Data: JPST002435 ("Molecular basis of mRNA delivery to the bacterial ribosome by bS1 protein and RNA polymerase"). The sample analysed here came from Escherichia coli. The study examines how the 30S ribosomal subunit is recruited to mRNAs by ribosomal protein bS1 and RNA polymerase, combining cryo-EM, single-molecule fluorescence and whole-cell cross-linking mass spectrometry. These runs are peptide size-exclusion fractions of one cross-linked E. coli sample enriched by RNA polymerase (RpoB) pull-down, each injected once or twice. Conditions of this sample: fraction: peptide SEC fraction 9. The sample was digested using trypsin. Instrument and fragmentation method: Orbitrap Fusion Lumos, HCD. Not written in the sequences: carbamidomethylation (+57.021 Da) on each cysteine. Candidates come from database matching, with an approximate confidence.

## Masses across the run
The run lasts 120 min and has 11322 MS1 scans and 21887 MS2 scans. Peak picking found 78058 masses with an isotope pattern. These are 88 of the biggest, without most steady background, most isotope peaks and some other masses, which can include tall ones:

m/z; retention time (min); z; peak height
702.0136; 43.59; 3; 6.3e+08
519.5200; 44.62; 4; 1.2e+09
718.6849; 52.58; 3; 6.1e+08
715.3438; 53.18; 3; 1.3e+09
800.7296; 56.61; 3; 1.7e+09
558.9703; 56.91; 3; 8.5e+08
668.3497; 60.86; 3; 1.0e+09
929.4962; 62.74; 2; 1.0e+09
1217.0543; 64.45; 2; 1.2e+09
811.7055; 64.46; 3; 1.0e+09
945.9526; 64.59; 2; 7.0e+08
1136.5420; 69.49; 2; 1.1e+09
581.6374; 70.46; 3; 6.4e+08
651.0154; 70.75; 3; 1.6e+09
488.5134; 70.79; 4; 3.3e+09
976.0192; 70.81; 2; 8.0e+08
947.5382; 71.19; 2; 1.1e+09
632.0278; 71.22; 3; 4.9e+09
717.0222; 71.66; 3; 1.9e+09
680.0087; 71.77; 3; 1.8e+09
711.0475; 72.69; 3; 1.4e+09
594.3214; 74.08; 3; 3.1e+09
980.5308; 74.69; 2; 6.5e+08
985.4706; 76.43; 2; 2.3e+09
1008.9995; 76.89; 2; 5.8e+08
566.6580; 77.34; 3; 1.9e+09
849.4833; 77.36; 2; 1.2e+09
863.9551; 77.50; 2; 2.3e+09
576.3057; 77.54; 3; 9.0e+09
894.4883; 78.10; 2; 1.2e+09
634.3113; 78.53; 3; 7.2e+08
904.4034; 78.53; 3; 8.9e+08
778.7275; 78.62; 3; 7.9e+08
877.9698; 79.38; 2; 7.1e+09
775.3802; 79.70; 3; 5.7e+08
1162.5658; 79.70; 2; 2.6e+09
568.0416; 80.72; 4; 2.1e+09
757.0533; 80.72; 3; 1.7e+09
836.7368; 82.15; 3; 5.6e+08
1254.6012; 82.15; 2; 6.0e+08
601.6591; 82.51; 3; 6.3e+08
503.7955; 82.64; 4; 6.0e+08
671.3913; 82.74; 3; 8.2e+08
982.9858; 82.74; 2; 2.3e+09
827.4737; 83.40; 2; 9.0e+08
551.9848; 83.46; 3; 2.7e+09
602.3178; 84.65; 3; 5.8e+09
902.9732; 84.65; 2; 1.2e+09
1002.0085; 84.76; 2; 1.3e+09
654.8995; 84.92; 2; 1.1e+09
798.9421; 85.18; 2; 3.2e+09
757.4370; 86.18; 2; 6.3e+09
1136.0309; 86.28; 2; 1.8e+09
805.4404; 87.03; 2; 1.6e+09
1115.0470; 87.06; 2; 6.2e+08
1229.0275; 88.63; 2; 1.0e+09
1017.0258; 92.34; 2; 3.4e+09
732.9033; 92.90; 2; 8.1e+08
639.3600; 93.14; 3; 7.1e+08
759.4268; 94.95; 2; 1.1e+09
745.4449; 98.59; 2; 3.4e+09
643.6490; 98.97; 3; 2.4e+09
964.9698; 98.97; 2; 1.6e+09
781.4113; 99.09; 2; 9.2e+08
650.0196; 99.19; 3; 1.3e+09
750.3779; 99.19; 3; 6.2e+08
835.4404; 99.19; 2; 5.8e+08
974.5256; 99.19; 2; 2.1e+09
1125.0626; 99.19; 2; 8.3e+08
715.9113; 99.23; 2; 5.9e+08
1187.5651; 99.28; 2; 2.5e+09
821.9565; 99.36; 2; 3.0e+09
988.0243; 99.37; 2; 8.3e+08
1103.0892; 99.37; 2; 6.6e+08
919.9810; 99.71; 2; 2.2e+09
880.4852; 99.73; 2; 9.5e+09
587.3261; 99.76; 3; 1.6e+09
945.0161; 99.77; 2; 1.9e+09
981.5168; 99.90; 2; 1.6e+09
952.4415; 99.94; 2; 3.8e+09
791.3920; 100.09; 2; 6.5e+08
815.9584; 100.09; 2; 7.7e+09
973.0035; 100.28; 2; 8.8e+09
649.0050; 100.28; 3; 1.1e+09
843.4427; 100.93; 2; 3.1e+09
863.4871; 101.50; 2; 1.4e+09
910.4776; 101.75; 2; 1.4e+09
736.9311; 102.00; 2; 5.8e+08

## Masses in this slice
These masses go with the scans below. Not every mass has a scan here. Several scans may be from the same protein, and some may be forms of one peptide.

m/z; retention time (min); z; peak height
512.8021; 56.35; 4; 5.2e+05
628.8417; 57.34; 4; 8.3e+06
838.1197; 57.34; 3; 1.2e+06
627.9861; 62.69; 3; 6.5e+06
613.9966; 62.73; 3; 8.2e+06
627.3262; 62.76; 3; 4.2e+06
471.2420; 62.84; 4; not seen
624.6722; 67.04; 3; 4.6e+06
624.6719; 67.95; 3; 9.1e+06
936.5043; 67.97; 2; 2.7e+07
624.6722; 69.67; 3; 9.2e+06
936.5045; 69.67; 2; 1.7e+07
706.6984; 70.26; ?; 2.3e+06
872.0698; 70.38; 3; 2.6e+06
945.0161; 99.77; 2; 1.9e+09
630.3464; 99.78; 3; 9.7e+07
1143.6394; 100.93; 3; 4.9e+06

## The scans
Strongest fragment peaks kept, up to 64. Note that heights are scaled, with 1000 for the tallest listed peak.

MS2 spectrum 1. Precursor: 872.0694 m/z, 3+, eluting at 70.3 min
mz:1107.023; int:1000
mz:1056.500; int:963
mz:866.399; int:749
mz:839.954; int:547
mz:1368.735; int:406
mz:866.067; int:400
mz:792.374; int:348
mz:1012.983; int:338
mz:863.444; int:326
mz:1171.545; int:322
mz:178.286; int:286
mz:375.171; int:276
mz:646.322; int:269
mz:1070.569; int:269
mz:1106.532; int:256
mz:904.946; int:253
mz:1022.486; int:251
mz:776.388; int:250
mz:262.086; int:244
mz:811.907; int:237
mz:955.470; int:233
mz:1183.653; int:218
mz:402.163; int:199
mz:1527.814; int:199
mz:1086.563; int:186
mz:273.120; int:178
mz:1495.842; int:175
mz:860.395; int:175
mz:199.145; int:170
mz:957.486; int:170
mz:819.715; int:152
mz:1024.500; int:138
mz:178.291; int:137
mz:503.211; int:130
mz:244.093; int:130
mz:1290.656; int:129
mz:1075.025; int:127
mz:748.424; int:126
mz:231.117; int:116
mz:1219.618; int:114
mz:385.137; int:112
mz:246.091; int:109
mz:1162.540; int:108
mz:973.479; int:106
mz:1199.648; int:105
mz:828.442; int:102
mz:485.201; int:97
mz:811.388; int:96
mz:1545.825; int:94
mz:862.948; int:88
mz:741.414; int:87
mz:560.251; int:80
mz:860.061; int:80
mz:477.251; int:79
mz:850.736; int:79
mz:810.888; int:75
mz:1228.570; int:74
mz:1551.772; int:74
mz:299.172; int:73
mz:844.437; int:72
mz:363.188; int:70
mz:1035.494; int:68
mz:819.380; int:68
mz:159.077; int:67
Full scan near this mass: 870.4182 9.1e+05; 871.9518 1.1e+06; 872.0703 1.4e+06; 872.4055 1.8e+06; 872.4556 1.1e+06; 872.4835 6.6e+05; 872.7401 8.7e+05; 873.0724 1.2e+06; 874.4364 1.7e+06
Assigned peaks: 363.188 -> y3 +SEK | 646.322 -> y5 +PW | 1035.494 -> y8 +M(+15.99)NK | 1106.532 -> y9 +A | 1219.618 -> y10 +I | 1290.656 -> y11 +A | 811.907 -> y14(2+) +FNA | 904.946 -> y15(2+) +W | 955.470 -> y16(2+) +T | 1012.983 -> y17(2+) +D | 1056.500 -> y18(2+) +S | 1107.023 -> y19(2+) +T | 1171.545 -> y20(2+) +E | 1228.570 -> y21(2+) +N | 819.380 -> y21(3+) | 159.077 -> b2 +TG | 273.120 -> b3 +N | 402.163 -> b4 +E | 503.211 -> b5 +T | 1024.500 -> y18-CH4SO(2+) | 1075.025 -> y19-CH4SO(2+) | 1162.540 -> y20-H2O(2+) | 385.137 -> b4-NH3 | 485.201 -> b5-H2O | 850.736 -> parent-CH4SO(3+) | 866.067 -> parent-H2O(3+) | 866.399 -> parent-NH3(3+) | 244.093 -> int(NE) | 262.086 -> int(M(+15.99)N) | 819.715 -> y21(3+) 13C
Proposed peptide: TGNETSDTWFNAAIAM(+15.99)NKPWSEK (very strong, 99%)
Protein: RNA polymerase sigma factor RpoD (rpoD, P00579)

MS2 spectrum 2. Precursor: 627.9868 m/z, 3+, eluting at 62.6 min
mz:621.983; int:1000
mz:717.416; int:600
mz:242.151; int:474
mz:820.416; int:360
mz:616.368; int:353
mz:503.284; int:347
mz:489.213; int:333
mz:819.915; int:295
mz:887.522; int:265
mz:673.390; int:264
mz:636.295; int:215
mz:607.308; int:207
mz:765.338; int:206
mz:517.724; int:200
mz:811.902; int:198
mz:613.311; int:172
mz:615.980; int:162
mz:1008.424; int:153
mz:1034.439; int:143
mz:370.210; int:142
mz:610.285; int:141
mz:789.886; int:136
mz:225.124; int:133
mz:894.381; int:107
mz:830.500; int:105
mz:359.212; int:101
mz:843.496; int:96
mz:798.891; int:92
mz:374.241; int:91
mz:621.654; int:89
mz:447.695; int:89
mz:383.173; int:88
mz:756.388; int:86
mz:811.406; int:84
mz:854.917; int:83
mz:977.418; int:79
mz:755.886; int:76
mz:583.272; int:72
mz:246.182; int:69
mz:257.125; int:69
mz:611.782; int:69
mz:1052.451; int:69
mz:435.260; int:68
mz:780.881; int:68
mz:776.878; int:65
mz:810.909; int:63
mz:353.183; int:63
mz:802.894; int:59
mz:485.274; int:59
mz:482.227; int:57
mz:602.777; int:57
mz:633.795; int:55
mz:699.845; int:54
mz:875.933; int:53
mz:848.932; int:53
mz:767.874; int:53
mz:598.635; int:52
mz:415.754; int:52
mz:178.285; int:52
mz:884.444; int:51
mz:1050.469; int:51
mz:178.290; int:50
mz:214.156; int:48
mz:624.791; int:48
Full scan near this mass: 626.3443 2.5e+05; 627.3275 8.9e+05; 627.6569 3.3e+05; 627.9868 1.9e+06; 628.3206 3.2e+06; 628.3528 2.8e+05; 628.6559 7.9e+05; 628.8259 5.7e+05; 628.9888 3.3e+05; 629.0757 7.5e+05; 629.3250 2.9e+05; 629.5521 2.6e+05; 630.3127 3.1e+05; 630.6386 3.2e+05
Assigned peaks: 246.182 -> y2 +VK | 374.241 -> y3 +Q | 503.284 -> y4 +E | 616.368 -> y5 +I | 717.416 -> y6 +T | 359.212 -> y6(2+) | 830.500 -> y7 +L | 415.754 -> y7(2+) | 887.522 -> y8 +G | 242.151 -> b2 +LQ | 370.210 -> b3 +Q | 636.295 -> b5 +IE(+23.96) | 765.338 -> b6 +E | 894.381 -> b7 +E | 1052.451 -> b9 +TG | 485.274 -> y4-H2O | 435.260 -> y8-H2O(2+) | 811.902 -> y14-H2O(2+) | 875.933 -> y15-H2O(2+) | 225.124 -> b2-NH3 | 353.183 -> b3-NH3 | 977.418 -> b8-H2O | 1034.439 -> b9-H2O | 214.156 -> a2 | 621.983 -> parent-H2O(3+) | 257.125 -> int(QQ)
Proposed peptide: LQQIEEETGLTIEQVK, carrying an aluminium ion in place of three protons (+23.958 Da) at an undetermined site (strong, 90%)
Protein: RNA polymerase sigma factor RpoD (rpoD, P00579)

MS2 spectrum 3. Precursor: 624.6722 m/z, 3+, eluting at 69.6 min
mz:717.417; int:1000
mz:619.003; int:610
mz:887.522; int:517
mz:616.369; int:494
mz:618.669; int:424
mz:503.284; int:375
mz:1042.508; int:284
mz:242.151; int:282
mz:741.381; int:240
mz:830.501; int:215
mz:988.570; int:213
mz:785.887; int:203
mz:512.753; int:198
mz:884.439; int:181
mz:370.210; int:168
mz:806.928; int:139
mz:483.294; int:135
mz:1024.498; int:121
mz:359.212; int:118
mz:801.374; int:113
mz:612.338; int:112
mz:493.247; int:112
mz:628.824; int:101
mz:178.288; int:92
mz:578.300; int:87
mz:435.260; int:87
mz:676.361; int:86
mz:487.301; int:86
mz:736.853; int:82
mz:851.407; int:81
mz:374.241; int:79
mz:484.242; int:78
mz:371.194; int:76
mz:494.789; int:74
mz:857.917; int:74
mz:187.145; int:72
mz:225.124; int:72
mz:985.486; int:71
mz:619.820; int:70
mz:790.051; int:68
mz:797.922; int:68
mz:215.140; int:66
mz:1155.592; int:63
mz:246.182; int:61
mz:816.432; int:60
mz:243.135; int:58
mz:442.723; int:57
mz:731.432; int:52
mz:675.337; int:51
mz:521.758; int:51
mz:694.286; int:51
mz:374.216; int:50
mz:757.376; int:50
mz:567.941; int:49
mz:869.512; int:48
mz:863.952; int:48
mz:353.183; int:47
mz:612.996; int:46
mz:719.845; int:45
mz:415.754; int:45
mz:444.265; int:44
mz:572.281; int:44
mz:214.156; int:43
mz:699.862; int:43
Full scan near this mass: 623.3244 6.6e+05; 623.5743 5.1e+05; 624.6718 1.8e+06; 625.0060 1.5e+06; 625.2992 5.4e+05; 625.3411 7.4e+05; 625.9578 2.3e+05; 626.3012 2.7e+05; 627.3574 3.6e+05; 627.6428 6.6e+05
Against scan 2, the neutral mass is about 9.94 Da lighter. Shared peaks include that scan's y3, y4, y5, y6, y6(2+), y7, y7(2+) and y8. Shifted by that mass: that scan's b7 to 884.439, b9 to 1042.508.
Assigned peaks: 246.182 -> y2 +VK | 374.241 -> y3 +Q | 503.284 -> y4 +E | 616.369 -> y5 +I | 717.417 -> y6 +T | 359.212 -> y6(2+) | 830.501 -> y7 +L | 415.754 -> y7(2+) | 887.522 -> y8 +G | 444.265 -> y8(2+) | 988.570 -> y9 +T | 494.789 -> y9(2+) | 242.151 -> b2 +LQ | 370.210 -> b3 +Q | 483.294 -> b4 +I | 612.338 -> b5 +E | 741.381 -> b6 +E | 884.439 -> b7 +E(+14.02) | 985.486 -> b8 +T | 1042.508 -> b9 +G | 1155.592 -> b10 +L | 869.512 -> y8-H2O | 435.260 -> y8-H2O(2+) | 806.928 -> y14-H2O(2+) | 225.124 -> b2-NH3 | 353.183 -> b3-NH3 | 1024.498 -> b9-H2O | 214.156 -> a2 | 618.669 -> parent-H2O(3+) | 619.003 -> parent-NH3(3+) | 187.145 -> int(LT-CO) | 215.140 -> int(LT) | 243.135 -> int(IE) | 371.194 -> int(QIE)
Proposed peptide: LQQIEEE(+14.02)TGLTIEQVK (strong, 85%); or anything else (very weak, 15%)
Protein: RNA polymerase sigma factor RpoD (rpoD, P00579)

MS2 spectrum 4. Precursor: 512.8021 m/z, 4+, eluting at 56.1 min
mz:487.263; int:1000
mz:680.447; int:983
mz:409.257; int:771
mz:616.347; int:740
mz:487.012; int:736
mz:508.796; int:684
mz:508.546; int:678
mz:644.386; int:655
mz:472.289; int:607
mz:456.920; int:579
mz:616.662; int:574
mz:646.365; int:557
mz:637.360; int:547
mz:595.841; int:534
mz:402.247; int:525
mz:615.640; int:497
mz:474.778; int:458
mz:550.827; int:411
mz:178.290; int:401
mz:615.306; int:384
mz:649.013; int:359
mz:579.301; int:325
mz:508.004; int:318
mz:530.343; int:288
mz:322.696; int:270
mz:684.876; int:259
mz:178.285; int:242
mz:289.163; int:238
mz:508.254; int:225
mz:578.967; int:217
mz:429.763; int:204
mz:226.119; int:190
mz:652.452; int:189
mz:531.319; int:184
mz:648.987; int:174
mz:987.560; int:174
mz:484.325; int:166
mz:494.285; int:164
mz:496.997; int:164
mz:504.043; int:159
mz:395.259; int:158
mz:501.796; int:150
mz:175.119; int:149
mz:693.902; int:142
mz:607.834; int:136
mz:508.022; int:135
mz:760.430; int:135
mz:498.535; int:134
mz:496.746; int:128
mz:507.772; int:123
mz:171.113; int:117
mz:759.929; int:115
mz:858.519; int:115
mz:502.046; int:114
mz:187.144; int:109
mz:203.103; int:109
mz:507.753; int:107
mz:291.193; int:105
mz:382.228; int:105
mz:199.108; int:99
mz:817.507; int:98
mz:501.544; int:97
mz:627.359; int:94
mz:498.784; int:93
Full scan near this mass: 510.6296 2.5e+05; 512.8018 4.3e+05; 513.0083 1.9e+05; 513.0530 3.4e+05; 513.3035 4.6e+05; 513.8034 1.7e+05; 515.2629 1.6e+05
Assigned peaks: 175.119 -> y1 +R | 289.163 -> y2 +N | 402.247 -> y3 +L | 530.343 -> y4 +K | 644.386 -> y5 +N | 322.696 -> y5(2+) | 858.519 -> y7 +TI | 429.763 -> y7(2+) | 987.560 -> y8 +E | 494.285 -> y8(2+) | 550.827 -> y9(2+) +I | 616.347 -> y10(2+) +M | 684.876 -> y11(2+) +H | 456.920 -> y11(3+) | 484.325 -> b4 | 291.193 -> b5(2+) +P | 680.447 -> b6 +V | 817.507 -> b7 +H | 409.257 -> b7(2+) | 474.778 -> b8(2+) +M | 531.319 -> b9(2+) +I | 595.841 -> b10(2+) +E | 646.365 -> b11(2+) +T | 759.929 -> b13(2+) +IN | 627.359 -> y5-NH3 | 607.834 -> y10-NH3(2+) | 637.360 -> b11-H2O(2+) | 693.902 -> b12-H2O(2+) | 187.144 -> a2 | 652.452 -> a6 | 508.546 -> parent-NH3(4+) | 508.796 -> parent-NH3(4+) 13C | 760.430 -> b13(2+) 13C
Proposed peptide: TIRIPVHMIETINKLNR (very strong, 99%)
Protein: RNA polymerase sigma factor RpoD (rpoD, P00579)

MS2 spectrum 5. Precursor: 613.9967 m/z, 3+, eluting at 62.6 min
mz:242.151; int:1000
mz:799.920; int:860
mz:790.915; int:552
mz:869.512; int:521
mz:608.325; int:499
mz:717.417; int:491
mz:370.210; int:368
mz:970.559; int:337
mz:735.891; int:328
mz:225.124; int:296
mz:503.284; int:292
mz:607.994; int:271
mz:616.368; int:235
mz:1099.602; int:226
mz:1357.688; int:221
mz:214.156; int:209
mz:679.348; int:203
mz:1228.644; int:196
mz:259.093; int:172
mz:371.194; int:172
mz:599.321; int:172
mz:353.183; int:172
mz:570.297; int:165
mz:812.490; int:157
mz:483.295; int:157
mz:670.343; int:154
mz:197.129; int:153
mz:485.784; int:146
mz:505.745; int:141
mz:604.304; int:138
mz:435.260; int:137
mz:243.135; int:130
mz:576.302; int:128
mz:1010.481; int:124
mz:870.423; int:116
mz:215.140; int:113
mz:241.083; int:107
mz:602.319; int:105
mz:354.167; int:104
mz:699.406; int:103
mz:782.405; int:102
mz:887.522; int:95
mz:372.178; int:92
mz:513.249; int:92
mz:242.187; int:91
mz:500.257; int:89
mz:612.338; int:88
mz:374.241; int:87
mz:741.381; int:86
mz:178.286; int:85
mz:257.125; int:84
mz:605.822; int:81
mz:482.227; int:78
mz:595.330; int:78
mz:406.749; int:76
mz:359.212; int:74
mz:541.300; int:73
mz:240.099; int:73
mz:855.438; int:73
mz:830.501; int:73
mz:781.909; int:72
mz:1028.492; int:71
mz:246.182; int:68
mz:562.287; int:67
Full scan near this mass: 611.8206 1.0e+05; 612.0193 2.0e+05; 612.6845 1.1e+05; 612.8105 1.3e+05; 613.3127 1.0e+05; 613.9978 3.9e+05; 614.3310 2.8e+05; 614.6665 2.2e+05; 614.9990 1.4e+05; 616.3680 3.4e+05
Assigned peaks: 246.182 -> y2 +VK | 374.241 -> y3 +Q | 503.284 -> y4 +E | 616.368 -> y5 +I | 717.417 -> y6 +T | 359.212 -> y6(2+) | 830.501 -> y7 +L | 887.522 -> y8 +G | 970.559 -> y9 +T(-18.01) | 485.784 -> y9(2+) | 1099.602 -> y10 +E | 1228.644 -> y11 +E | 1357.688 -> y12 +E | 679.348 -> y12(2+) | 735.891 -> y13(2+) +I | 799.920 -> y14(2+) +Q | 576.302 -> y15(3+) +Q | 242.151 -> b2 +LQ | 370.210 -> b3 +Q | 483.295 -> b4 +I | 612.338 -> b5 +E | 741.381 -> b6 +E | 870.423 -> b7 +E | 1010.481 -> b9 +T(-18.01)G | 699.406 -> y6-H2O | 812.490 -> y7-H2O | 406.749 -> y7-H2O(2+) | 869.512 -> y8-H2O | 435.260 -> y8-H2O(2+) | 541.300 -> y10-H2O(2+) | 605.822 -> y11-H2O(2+) | 670.343 -> y12-H2O(2+) | 790.915 -> y14-H2O(2+) | 855.438 -> y15-NH3(2+) | 225.124 -> b2-NH3 | 353.183 -> b3-NH3 | 214.156 -> a2 | 607.994 -> parent-H2O(3+) | 608.325 -> parent-NH3(3+) | 197.129 -> int(LT-H2O) | 215.140 -> int(LT) | 241.083 -> int(EE-H2O) | 243.135 -> int(IE) | 257.125 -> int(QQ) | 259.093 -> int(EE) | 354.167 -> int(IEE-H2O) | 371.194 -> int(QIE) | 372.178 -> int(IEE)
Proposed peptide: LQQIEEET(-18.01)GLTIEQVK (weak, 45%); or anything else (weak, 55%)
Protein: RNA polymerase sigma factor RpoD (rpoD, P00579), if the peptide is right

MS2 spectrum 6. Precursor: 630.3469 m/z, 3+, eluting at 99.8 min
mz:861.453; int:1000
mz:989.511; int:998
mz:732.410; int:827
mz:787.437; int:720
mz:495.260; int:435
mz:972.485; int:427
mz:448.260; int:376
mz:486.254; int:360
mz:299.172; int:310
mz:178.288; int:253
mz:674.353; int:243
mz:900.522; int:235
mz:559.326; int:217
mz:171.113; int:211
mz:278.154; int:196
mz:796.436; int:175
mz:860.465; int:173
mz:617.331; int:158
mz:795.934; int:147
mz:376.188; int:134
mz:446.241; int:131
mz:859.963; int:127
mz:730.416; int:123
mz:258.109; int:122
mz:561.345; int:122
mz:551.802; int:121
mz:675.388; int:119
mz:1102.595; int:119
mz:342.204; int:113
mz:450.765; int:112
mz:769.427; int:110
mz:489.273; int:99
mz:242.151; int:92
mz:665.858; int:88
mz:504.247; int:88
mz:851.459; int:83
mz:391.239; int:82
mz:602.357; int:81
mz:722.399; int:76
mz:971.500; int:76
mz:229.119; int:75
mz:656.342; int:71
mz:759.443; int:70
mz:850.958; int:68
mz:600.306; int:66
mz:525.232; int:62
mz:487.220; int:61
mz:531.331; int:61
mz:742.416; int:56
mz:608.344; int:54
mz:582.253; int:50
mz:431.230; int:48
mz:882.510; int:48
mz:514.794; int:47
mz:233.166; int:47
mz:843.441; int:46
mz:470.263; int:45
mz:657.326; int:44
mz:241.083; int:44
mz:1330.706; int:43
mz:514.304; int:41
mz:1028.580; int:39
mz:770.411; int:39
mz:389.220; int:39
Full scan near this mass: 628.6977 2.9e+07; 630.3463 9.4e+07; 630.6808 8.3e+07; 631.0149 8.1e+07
Assigned peaks: 278.154 -> y2 +MK | 391.239 -> y3 +L | 448.260 -> y4 +G | 561.345 -> y5 +I | 675.388 -> y6 +N | 732.410 -> y7 +G | 861.453 -> y8 +E | 431.230 -> y8(2+) | 989.511 -> y9 +Q | 495.260 -> y9(2+) | 1102.595 -> y10 +I | 551.802 -> y10(2+) | 608.344 -> y11(2+) +L | 1330.706 -> y12 +D | 665.858 -> y12(2+) | 722.399 -> y13(2+) +L | 795.934 -> y14(2+) +F | 859.963 -> y15(2+) +Q | 171.113 -> b2 +GL | 299.172 -> b3 +Q | 446.241 -> b4 +F | 559.326 -> b5 +L | 674.353 -> b6 +D | 787.437 -> b7 +L | 900.522 -> b8 +I | 1028.580 -> b9 +Q | 843.441 -> y8-H2O | 971.500 -> y9-H2O | 972.485 -> y9-NH3 | 486.254 -> y9-H2O(2+) | 850.958 -> y15-H2O(2+) | 656.342 -> b6-H2O | 657.326 -> b6-NH3 | 769.427 -> b7-H2O | 770.411 -> b7-NH3 | 882.510 -> b8-H2O | 531.331 -> a5 | 759.443 -> a7 | 229.119 -> int(LD) | 242.151 -> int(LQ) | 258.109 -> int(QE) | 342.204 -> int(LDL) | 376.188 -> int(FLD) | 389.220 -> int(LQF) | 470.263 -> int(DLIQ) | 489.273 -> int(FLDL) | 504.247 -> int(QFLD) | 796.436 -> y14(2+) 13C | 851.459 -> y15-H2O(2+) 13C | 860.465 -> y15(2+) 13C
Proposed peptide: GLQFLDLIQEGNIGLMK (very strong, 99%)
Protein: RNA polymerase sigma factor RpoD (rpoD, P00579)

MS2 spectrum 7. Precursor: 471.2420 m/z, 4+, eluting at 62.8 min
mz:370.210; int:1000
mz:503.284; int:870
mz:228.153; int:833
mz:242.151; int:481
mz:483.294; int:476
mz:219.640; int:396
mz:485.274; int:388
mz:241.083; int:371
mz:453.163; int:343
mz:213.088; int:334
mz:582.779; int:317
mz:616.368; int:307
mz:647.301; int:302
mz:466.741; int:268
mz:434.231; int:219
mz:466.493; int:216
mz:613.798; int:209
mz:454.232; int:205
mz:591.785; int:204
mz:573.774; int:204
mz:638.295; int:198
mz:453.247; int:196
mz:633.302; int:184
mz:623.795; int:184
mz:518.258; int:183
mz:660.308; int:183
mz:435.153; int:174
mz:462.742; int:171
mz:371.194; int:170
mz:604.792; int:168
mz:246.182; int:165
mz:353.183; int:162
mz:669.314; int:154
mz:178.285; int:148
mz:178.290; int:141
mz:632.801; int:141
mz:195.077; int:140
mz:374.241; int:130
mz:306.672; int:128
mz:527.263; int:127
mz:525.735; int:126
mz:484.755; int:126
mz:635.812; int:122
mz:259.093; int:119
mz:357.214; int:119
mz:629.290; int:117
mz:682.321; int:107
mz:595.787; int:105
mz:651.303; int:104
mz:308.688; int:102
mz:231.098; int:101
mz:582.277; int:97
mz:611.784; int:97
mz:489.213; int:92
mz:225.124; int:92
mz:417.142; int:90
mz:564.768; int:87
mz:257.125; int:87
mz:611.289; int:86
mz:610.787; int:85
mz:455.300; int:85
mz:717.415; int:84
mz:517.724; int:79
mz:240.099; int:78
The same neutral mass as scan 2, in a different charge state and at about the same time. A modification may sit on another residue here, which would move the fragments between the two sites. The peaks in common include scan 2's b2, b3, y2, y3, y4, y5 and y6.
Assigned peaks: 246.182 -> y2 +VK | 374.241 -> y3 +Q | 503.284 -> y4 +E | 616.368 -> y5 +I | 308.688 -> y5(2+) | 717.415 -> y6 +T | 635.812 -> y11(2+) | 242.151 -> b2 +LQ | 370.210 -> b3 +Q | 483.294 -> b4 +I | 357.214 -> y3-NH3 | 485.274 -> y4-H2O | 225.124 -> b2-NH3 | 353.183 -> b3-NH3 | 455.300 -> a4 | 466.741 -> parent-H2O(4+) | 371.194 -> int(QIE)
Proposed peptide: LQQIEEETGLTIEQVK, carrying an aluminium ion in place of three protons (+23.958 Da) at an undetermined site (strong, 90%)
Protein: RNA polymerase sigma factor RpoD (rpoD, P00579)

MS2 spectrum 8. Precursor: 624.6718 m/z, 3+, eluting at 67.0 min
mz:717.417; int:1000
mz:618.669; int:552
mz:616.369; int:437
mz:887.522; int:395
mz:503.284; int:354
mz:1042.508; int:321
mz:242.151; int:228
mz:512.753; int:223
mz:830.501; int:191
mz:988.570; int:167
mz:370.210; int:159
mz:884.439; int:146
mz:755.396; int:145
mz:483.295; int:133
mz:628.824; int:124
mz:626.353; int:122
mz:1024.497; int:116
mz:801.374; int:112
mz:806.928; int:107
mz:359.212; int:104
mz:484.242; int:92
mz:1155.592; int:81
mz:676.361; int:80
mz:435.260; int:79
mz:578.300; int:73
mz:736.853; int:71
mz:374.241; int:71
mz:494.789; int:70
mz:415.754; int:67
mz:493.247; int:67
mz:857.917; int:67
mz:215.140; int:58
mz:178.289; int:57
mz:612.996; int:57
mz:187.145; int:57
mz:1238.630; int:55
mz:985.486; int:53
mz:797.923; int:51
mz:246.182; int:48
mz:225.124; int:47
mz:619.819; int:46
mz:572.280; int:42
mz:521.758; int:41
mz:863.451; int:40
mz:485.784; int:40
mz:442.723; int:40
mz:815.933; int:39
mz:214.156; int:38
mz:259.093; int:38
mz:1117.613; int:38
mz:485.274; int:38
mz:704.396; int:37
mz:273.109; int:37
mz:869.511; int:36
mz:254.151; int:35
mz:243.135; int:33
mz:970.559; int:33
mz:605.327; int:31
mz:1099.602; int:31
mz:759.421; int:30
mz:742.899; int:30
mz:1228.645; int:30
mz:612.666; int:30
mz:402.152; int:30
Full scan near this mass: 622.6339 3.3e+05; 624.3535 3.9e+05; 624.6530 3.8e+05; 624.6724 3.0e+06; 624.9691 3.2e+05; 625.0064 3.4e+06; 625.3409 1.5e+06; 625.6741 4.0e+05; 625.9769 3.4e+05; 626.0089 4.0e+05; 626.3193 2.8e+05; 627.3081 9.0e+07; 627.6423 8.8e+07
Same precursor as scan 3, but 3 min earlier. A modification may sit on another residue here, which would move the fragments between the two sites. Recurring here: that scan's y5, y6, y6(2+), y7, y7(2+), y8, y9 and y9(2+).
Assigned peaks: 246.182 -> y2 +VK | 374.241 -> y3 +Q | 503.284 -> y4 +E | 616.369 -> y5 +I | 717.417 -> y6 +T | 359.212 -> y6(2+) | 830.501 -> y7 +L | 415.754 -> y7(2+) | 887.522 -> y8 +G | 988.570 -> y9 +T | 494.789 -> y9(2+) | 1117.613 -> y10 +E | 815.933 -> y14(2+) | 242.151 -> b2 +LQ | 370.210 -> b3 +Q | 483.295 -> b4 +I | 626.353 -> b5 +E(+14.02) | 755.396 -> b6 +E | 884.439 -> b7 +E | 985.486 -> b8 +T | 1042.508 -> b9 +G | 1155.592 -> b10 +L | 485.274 -> y4-H2O | 869.511 -> y8-H2O | 435.260 -> y8-H2O(2+) | 970.559 -> y9-H2O | 485.784 -> y9-H2O(2+) | 1099.602 -> y10-H2O | 1228.645 -> y11-H2O | 742.899 -> y13-H2O(2+) | 806.928 -> y14-H2O(2+) | 225.124 -> b2-NH3 | 1024.497 -> b9-H2O | 1238.630 -> b11-H2O | 214.156 -> a2 | 618.669 -> parent-H2O(3+) | 187.145 -> int(LT-CO) | 215.140 -> int(LT) | 243.135 -> int(IE) | 259.093 -> int(EE) | 273.109 -> int(E(+14.02)E) | 402.152 -> int(E(+14.02)EE)
Proposed peptide: LQQIE(+14.02)EETGLTIEQVK (strong, 90%)
Protein: RNA polymerase sigma factor RpoD (rpoD, P00579)

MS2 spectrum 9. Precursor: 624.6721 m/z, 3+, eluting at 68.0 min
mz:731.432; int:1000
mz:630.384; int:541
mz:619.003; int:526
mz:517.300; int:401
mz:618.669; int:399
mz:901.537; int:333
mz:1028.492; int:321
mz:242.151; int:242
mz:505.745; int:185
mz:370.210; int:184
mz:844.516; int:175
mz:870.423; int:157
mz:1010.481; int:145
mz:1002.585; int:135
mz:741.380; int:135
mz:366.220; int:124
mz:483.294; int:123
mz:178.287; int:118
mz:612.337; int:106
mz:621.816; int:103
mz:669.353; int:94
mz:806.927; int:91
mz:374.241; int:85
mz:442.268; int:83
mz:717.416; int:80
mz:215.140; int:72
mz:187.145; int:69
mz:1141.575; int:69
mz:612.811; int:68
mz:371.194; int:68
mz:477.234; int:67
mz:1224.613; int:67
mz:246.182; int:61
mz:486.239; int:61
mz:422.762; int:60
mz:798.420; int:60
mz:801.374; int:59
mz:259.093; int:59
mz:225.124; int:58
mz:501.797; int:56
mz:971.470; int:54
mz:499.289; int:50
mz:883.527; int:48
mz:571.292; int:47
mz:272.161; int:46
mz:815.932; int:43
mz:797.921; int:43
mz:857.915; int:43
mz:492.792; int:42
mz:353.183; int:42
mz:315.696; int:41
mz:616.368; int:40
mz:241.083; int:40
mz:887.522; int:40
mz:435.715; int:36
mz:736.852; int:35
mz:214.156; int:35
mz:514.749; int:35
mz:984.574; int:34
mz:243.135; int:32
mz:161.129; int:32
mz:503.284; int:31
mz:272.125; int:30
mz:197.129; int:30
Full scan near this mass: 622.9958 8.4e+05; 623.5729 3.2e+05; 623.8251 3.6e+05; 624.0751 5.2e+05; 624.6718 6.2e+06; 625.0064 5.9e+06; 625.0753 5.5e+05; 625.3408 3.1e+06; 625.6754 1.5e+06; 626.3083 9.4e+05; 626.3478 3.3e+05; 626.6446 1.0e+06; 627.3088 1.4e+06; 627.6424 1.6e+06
Same precursor as scan 3, but 2 min earlier. A modification may sit on another residue here, which would move the fragments between the two sites. Recurring here: scan 3's b2, b3, b4, b5, b6, y2 and y3.
Assigned peaks: 246.182 -> y2 +VK | 374.241 -> y3 +Q | 517.300 -> y4 +E(+14.02) | 630.384 -> y5 +I | 315.696 -> y5(2+) | 731.432 -> y6 +T | 366.220 -> y6(2+) | 844.516 -> y7 +L | 422.762 -> y7(2+) | 901.537 -> y8 +G | 1002.585 -> y9 +T | 501.797 -> y9(2+) | 815.932 -> y14(2+) | 242.151 -> b2 +LQ | 370.210 -> b3 +Q | 483.294 -> b4 +I | 612.337 -> b5 +E | 741.380 -> b6 +E | 870.423 -> b7 +E | 971.470 -> b8 +T | 1028.492 -> b9 +G | 1141.575 -> b10 +L | 499.289 -> y4-H2O | 883.527 -> y8-H2O | 442.268 -> y8-H2O(2+) | 984.574 -> y9-H2O | 492.792 -> y9-H2O(2+) | 806.927 -> y14-H2O(2+) | 225.124 -> b2-NH3 | 353.183 -> b3-NH3 | 1010.481 -> b9-H2O | 1224.613 -> b11-H2O | 214.156 -> a2 | 618.669 -> parent-H2O(3+) | 187.145 -> int(LT-CO) | 197.129 -> int(LT-H2O) | 215.140 -> int(LT) | 241.083 -> int(EE-H2O) | 243.135 -> int(IE) | 259.093 -> int(EE) | 272.125 -> int(E(+14.02)Q) | 272.161 -> int(TGL) | 371.194 -> int(QIE) | 619.003 -> parent-H2O(3+) 13C
Proposed peptide: LQQIEEETGLTIE(+14.02)QVK (strong, 90%)
Protein: RNA polymerase sigma factor RpoD (rpoD, P00579)

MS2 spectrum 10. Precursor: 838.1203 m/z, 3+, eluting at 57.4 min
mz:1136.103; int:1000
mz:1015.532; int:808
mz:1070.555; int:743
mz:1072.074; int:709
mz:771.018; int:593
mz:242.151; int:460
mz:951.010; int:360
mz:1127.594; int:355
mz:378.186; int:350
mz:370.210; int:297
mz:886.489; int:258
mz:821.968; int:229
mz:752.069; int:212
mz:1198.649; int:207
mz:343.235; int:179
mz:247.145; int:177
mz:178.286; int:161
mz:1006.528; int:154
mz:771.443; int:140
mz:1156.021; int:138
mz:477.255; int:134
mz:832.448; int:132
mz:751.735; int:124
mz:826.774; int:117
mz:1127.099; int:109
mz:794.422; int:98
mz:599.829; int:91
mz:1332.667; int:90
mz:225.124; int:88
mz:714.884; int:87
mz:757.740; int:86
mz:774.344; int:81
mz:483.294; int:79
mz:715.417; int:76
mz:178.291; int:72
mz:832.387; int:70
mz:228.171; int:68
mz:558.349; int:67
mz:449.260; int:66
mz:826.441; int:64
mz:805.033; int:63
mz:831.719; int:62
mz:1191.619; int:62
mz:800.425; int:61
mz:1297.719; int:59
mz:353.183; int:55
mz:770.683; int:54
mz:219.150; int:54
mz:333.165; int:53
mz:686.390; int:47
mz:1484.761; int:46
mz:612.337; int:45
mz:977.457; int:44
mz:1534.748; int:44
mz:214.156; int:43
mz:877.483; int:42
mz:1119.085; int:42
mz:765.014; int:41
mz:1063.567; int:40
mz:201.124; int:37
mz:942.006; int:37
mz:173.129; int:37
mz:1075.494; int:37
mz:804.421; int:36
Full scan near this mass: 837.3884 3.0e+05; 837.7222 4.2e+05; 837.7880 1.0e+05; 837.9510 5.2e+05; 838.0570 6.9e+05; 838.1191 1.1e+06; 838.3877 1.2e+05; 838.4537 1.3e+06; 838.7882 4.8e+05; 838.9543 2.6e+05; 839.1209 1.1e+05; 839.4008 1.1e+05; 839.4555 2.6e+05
Against scan 7, the neutral mass is about 630.40 Da heavier. The peaks in common include scan 7's b2, b3 and b4. Moved by the same mass, divided by the ion's charge: scan 7's y11(2+) to 951.010 (y16(2+) here).
Assigned peaks: 558.349 -> y4 | 686.390 -> y11(2+) | 771.443 -> y13(2+) +GL | 821.968 -> y14(2+) +T | 886.489 -> y15(2+) +E | 951.010 -> y16(2+) +E | 1015.532 -> y17(2+) +E | 1072.074 -> y18(2+) +I | 1136.103 -> y19(2+) +Q | 757.740 -> y19(3+) | 800.425 -> y20(3+) +Q | 242.151 -> b2 +LQ | 370.210 -> b3 +Q | 483.294 -> b4 +I | 612.337 -> b5 +E | 1484.761 -> b13 | 877.483 -> y15-H2O(2+) | 942.006 -> y16-H2O(2+) | 1006.528 -> y17-H2O(2+) | 1063.567 -> y18-NH3(2+) | 1127.099 -> y19-H2O(2+) | 1127.594 -> y19-NH3(2+) | 1191.619 -> y20-NH3(2+) | 225.124 -> b2-NH3 | 353.183 -> b3-NH3 | 214.156 -> a2 | 832.448 -> parent-NH3(3+) | 228.171 -> int(VK)
Proposed peptide: LQQIEEETGLTIEQVKDINRR (very strong, 99%)
Protein: RNA polymerase sigma factor RpoD (rpoD, P00579)

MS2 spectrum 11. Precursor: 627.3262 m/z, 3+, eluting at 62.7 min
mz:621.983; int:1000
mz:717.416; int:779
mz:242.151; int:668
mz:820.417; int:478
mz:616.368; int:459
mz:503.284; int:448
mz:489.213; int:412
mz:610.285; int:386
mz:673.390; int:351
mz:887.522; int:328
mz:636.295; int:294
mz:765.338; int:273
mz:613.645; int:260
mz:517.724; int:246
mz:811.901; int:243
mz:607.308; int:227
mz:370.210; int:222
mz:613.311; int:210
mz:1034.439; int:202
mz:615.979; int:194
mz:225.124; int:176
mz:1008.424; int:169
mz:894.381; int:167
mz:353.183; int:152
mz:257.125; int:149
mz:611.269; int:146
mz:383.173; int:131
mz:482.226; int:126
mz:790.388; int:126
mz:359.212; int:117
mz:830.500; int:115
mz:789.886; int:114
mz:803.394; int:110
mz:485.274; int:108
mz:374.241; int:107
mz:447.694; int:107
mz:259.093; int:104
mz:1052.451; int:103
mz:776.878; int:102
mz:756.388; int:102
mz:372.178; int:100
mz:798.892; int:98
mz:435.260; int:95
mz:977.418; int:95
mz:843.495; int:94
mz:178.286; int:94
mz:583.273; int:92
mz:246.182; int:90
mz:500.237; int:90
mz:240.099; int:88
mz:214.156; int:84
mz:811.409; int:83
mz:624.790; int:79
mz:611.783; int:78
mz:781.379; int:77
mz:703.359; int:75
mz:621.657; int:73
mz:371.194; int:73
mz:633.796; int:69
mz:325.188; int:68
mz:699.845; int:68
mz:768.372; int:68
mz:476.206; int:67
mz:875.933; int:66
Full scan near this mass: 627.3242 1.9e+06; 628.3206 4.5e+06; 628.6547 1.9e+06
Compared with scan 2, this peptide measures about 1.98 Da lighter. Recurring here: that scan's y2, y3, y4, y5, y6, y6(2+), y7 and y8.
Assigned peaks: 246.182 -> y2 +VK | 374.241 -> y3 +Q | 503.284 -> y4 +E | 616.368 -> y5 +I | 717.416 -> y6 +T | 359.212 -> y6(2+) | 830.500 -> y7 +L | 887.522 -> y8 +G | 242.151 -> b2 +LQ | 370.210 -> b3 +Q | 485.274 -> y4-H2O | 435.260 -> y8-H2O(2+) | 811.409 -> y14-NH3(2+) | 225.124 -> b2-NH3 | 353.183 -> b3-NH3 | 214.156 -> a2 | 621.657 -> parent-NH3(3+) | 371.194 -> int(QIE) | 372.178 -> int(IEE) | 500.237 -> int(QIEE)
Proposed peptide: LQQIEEETGLTIEQVK + a sodium ion in place of a proton (+21.982 Da) (site open) (strong, 90%)
Protein: RNA polymerase sigma factor RpoD (rpoD, P00579)

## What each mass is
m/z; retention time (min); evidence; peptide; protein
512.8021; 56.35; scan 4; TIRIPVHMIETINKLNR; rpoD
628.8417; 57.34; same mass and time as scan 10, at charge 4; LQQIEEETGLTIEQVKDINRR; rpoD
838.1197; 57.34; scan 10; LQQIEEETGLTIEQVKDINRR; rpoD
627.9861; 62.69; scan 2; LQQIEEETGLTIEQVK plus an aluminium ion in place of three protons (+23.958 Da), site not determined; rpoD
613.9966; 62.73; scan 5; LQQIEEET(-18.01)GLTIEQVK (only a guess); rpoD, if the peptide is right
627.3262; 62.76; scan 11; LQQIEEETGLTIEQVK with a sodium ion in place of a proton (+21.982 Da); the site is not settled; rpoD
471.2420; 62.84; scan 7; LQQIEEETGLTIEQVK and an aluminium ion in place of three protons (+23.958 Da), position not fixed by the fragments; rpoD
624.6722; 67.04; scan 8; LQQIE(+14.02)EETGLTIEQVK; rpoD
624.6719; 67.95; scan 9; LQQIEEETGLTIE(+14.02)QVK; rpoD
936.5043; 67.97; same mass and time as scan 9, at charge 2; LQQIEEETGLTIE(+14.02)QVK; rpoD
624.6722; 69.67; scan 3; LQQIEEE(+14.02)TGLTIEQVK; rpoD
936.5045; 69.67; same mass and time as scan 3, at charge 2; LQQIEEE(+14.02)TGLTIEQVK; rpoD
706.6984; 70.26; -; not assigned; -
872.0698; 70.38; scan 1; TGNETSDTWFNAAIAM(+15.99)NKPWSEK; rpoD
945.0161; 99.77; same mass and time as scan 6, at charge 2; GLQFLDLIQEGNIGLMK; rpoD
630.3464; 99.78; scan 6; GLQFLDLIQEGNIGLMK; rpoD
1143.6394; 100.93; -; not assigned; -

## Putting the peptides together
- Scans 1, 2, 3, 4, 6, 7, 8, 9, 10 and 11: 5 peptides of RNA polymerase sigma factor RpoD (rpoD, P00579). These scans cover residues 307-329, 344-364, 398-414 and 449-465 of its 613 residues. Scan 5 may belong here too.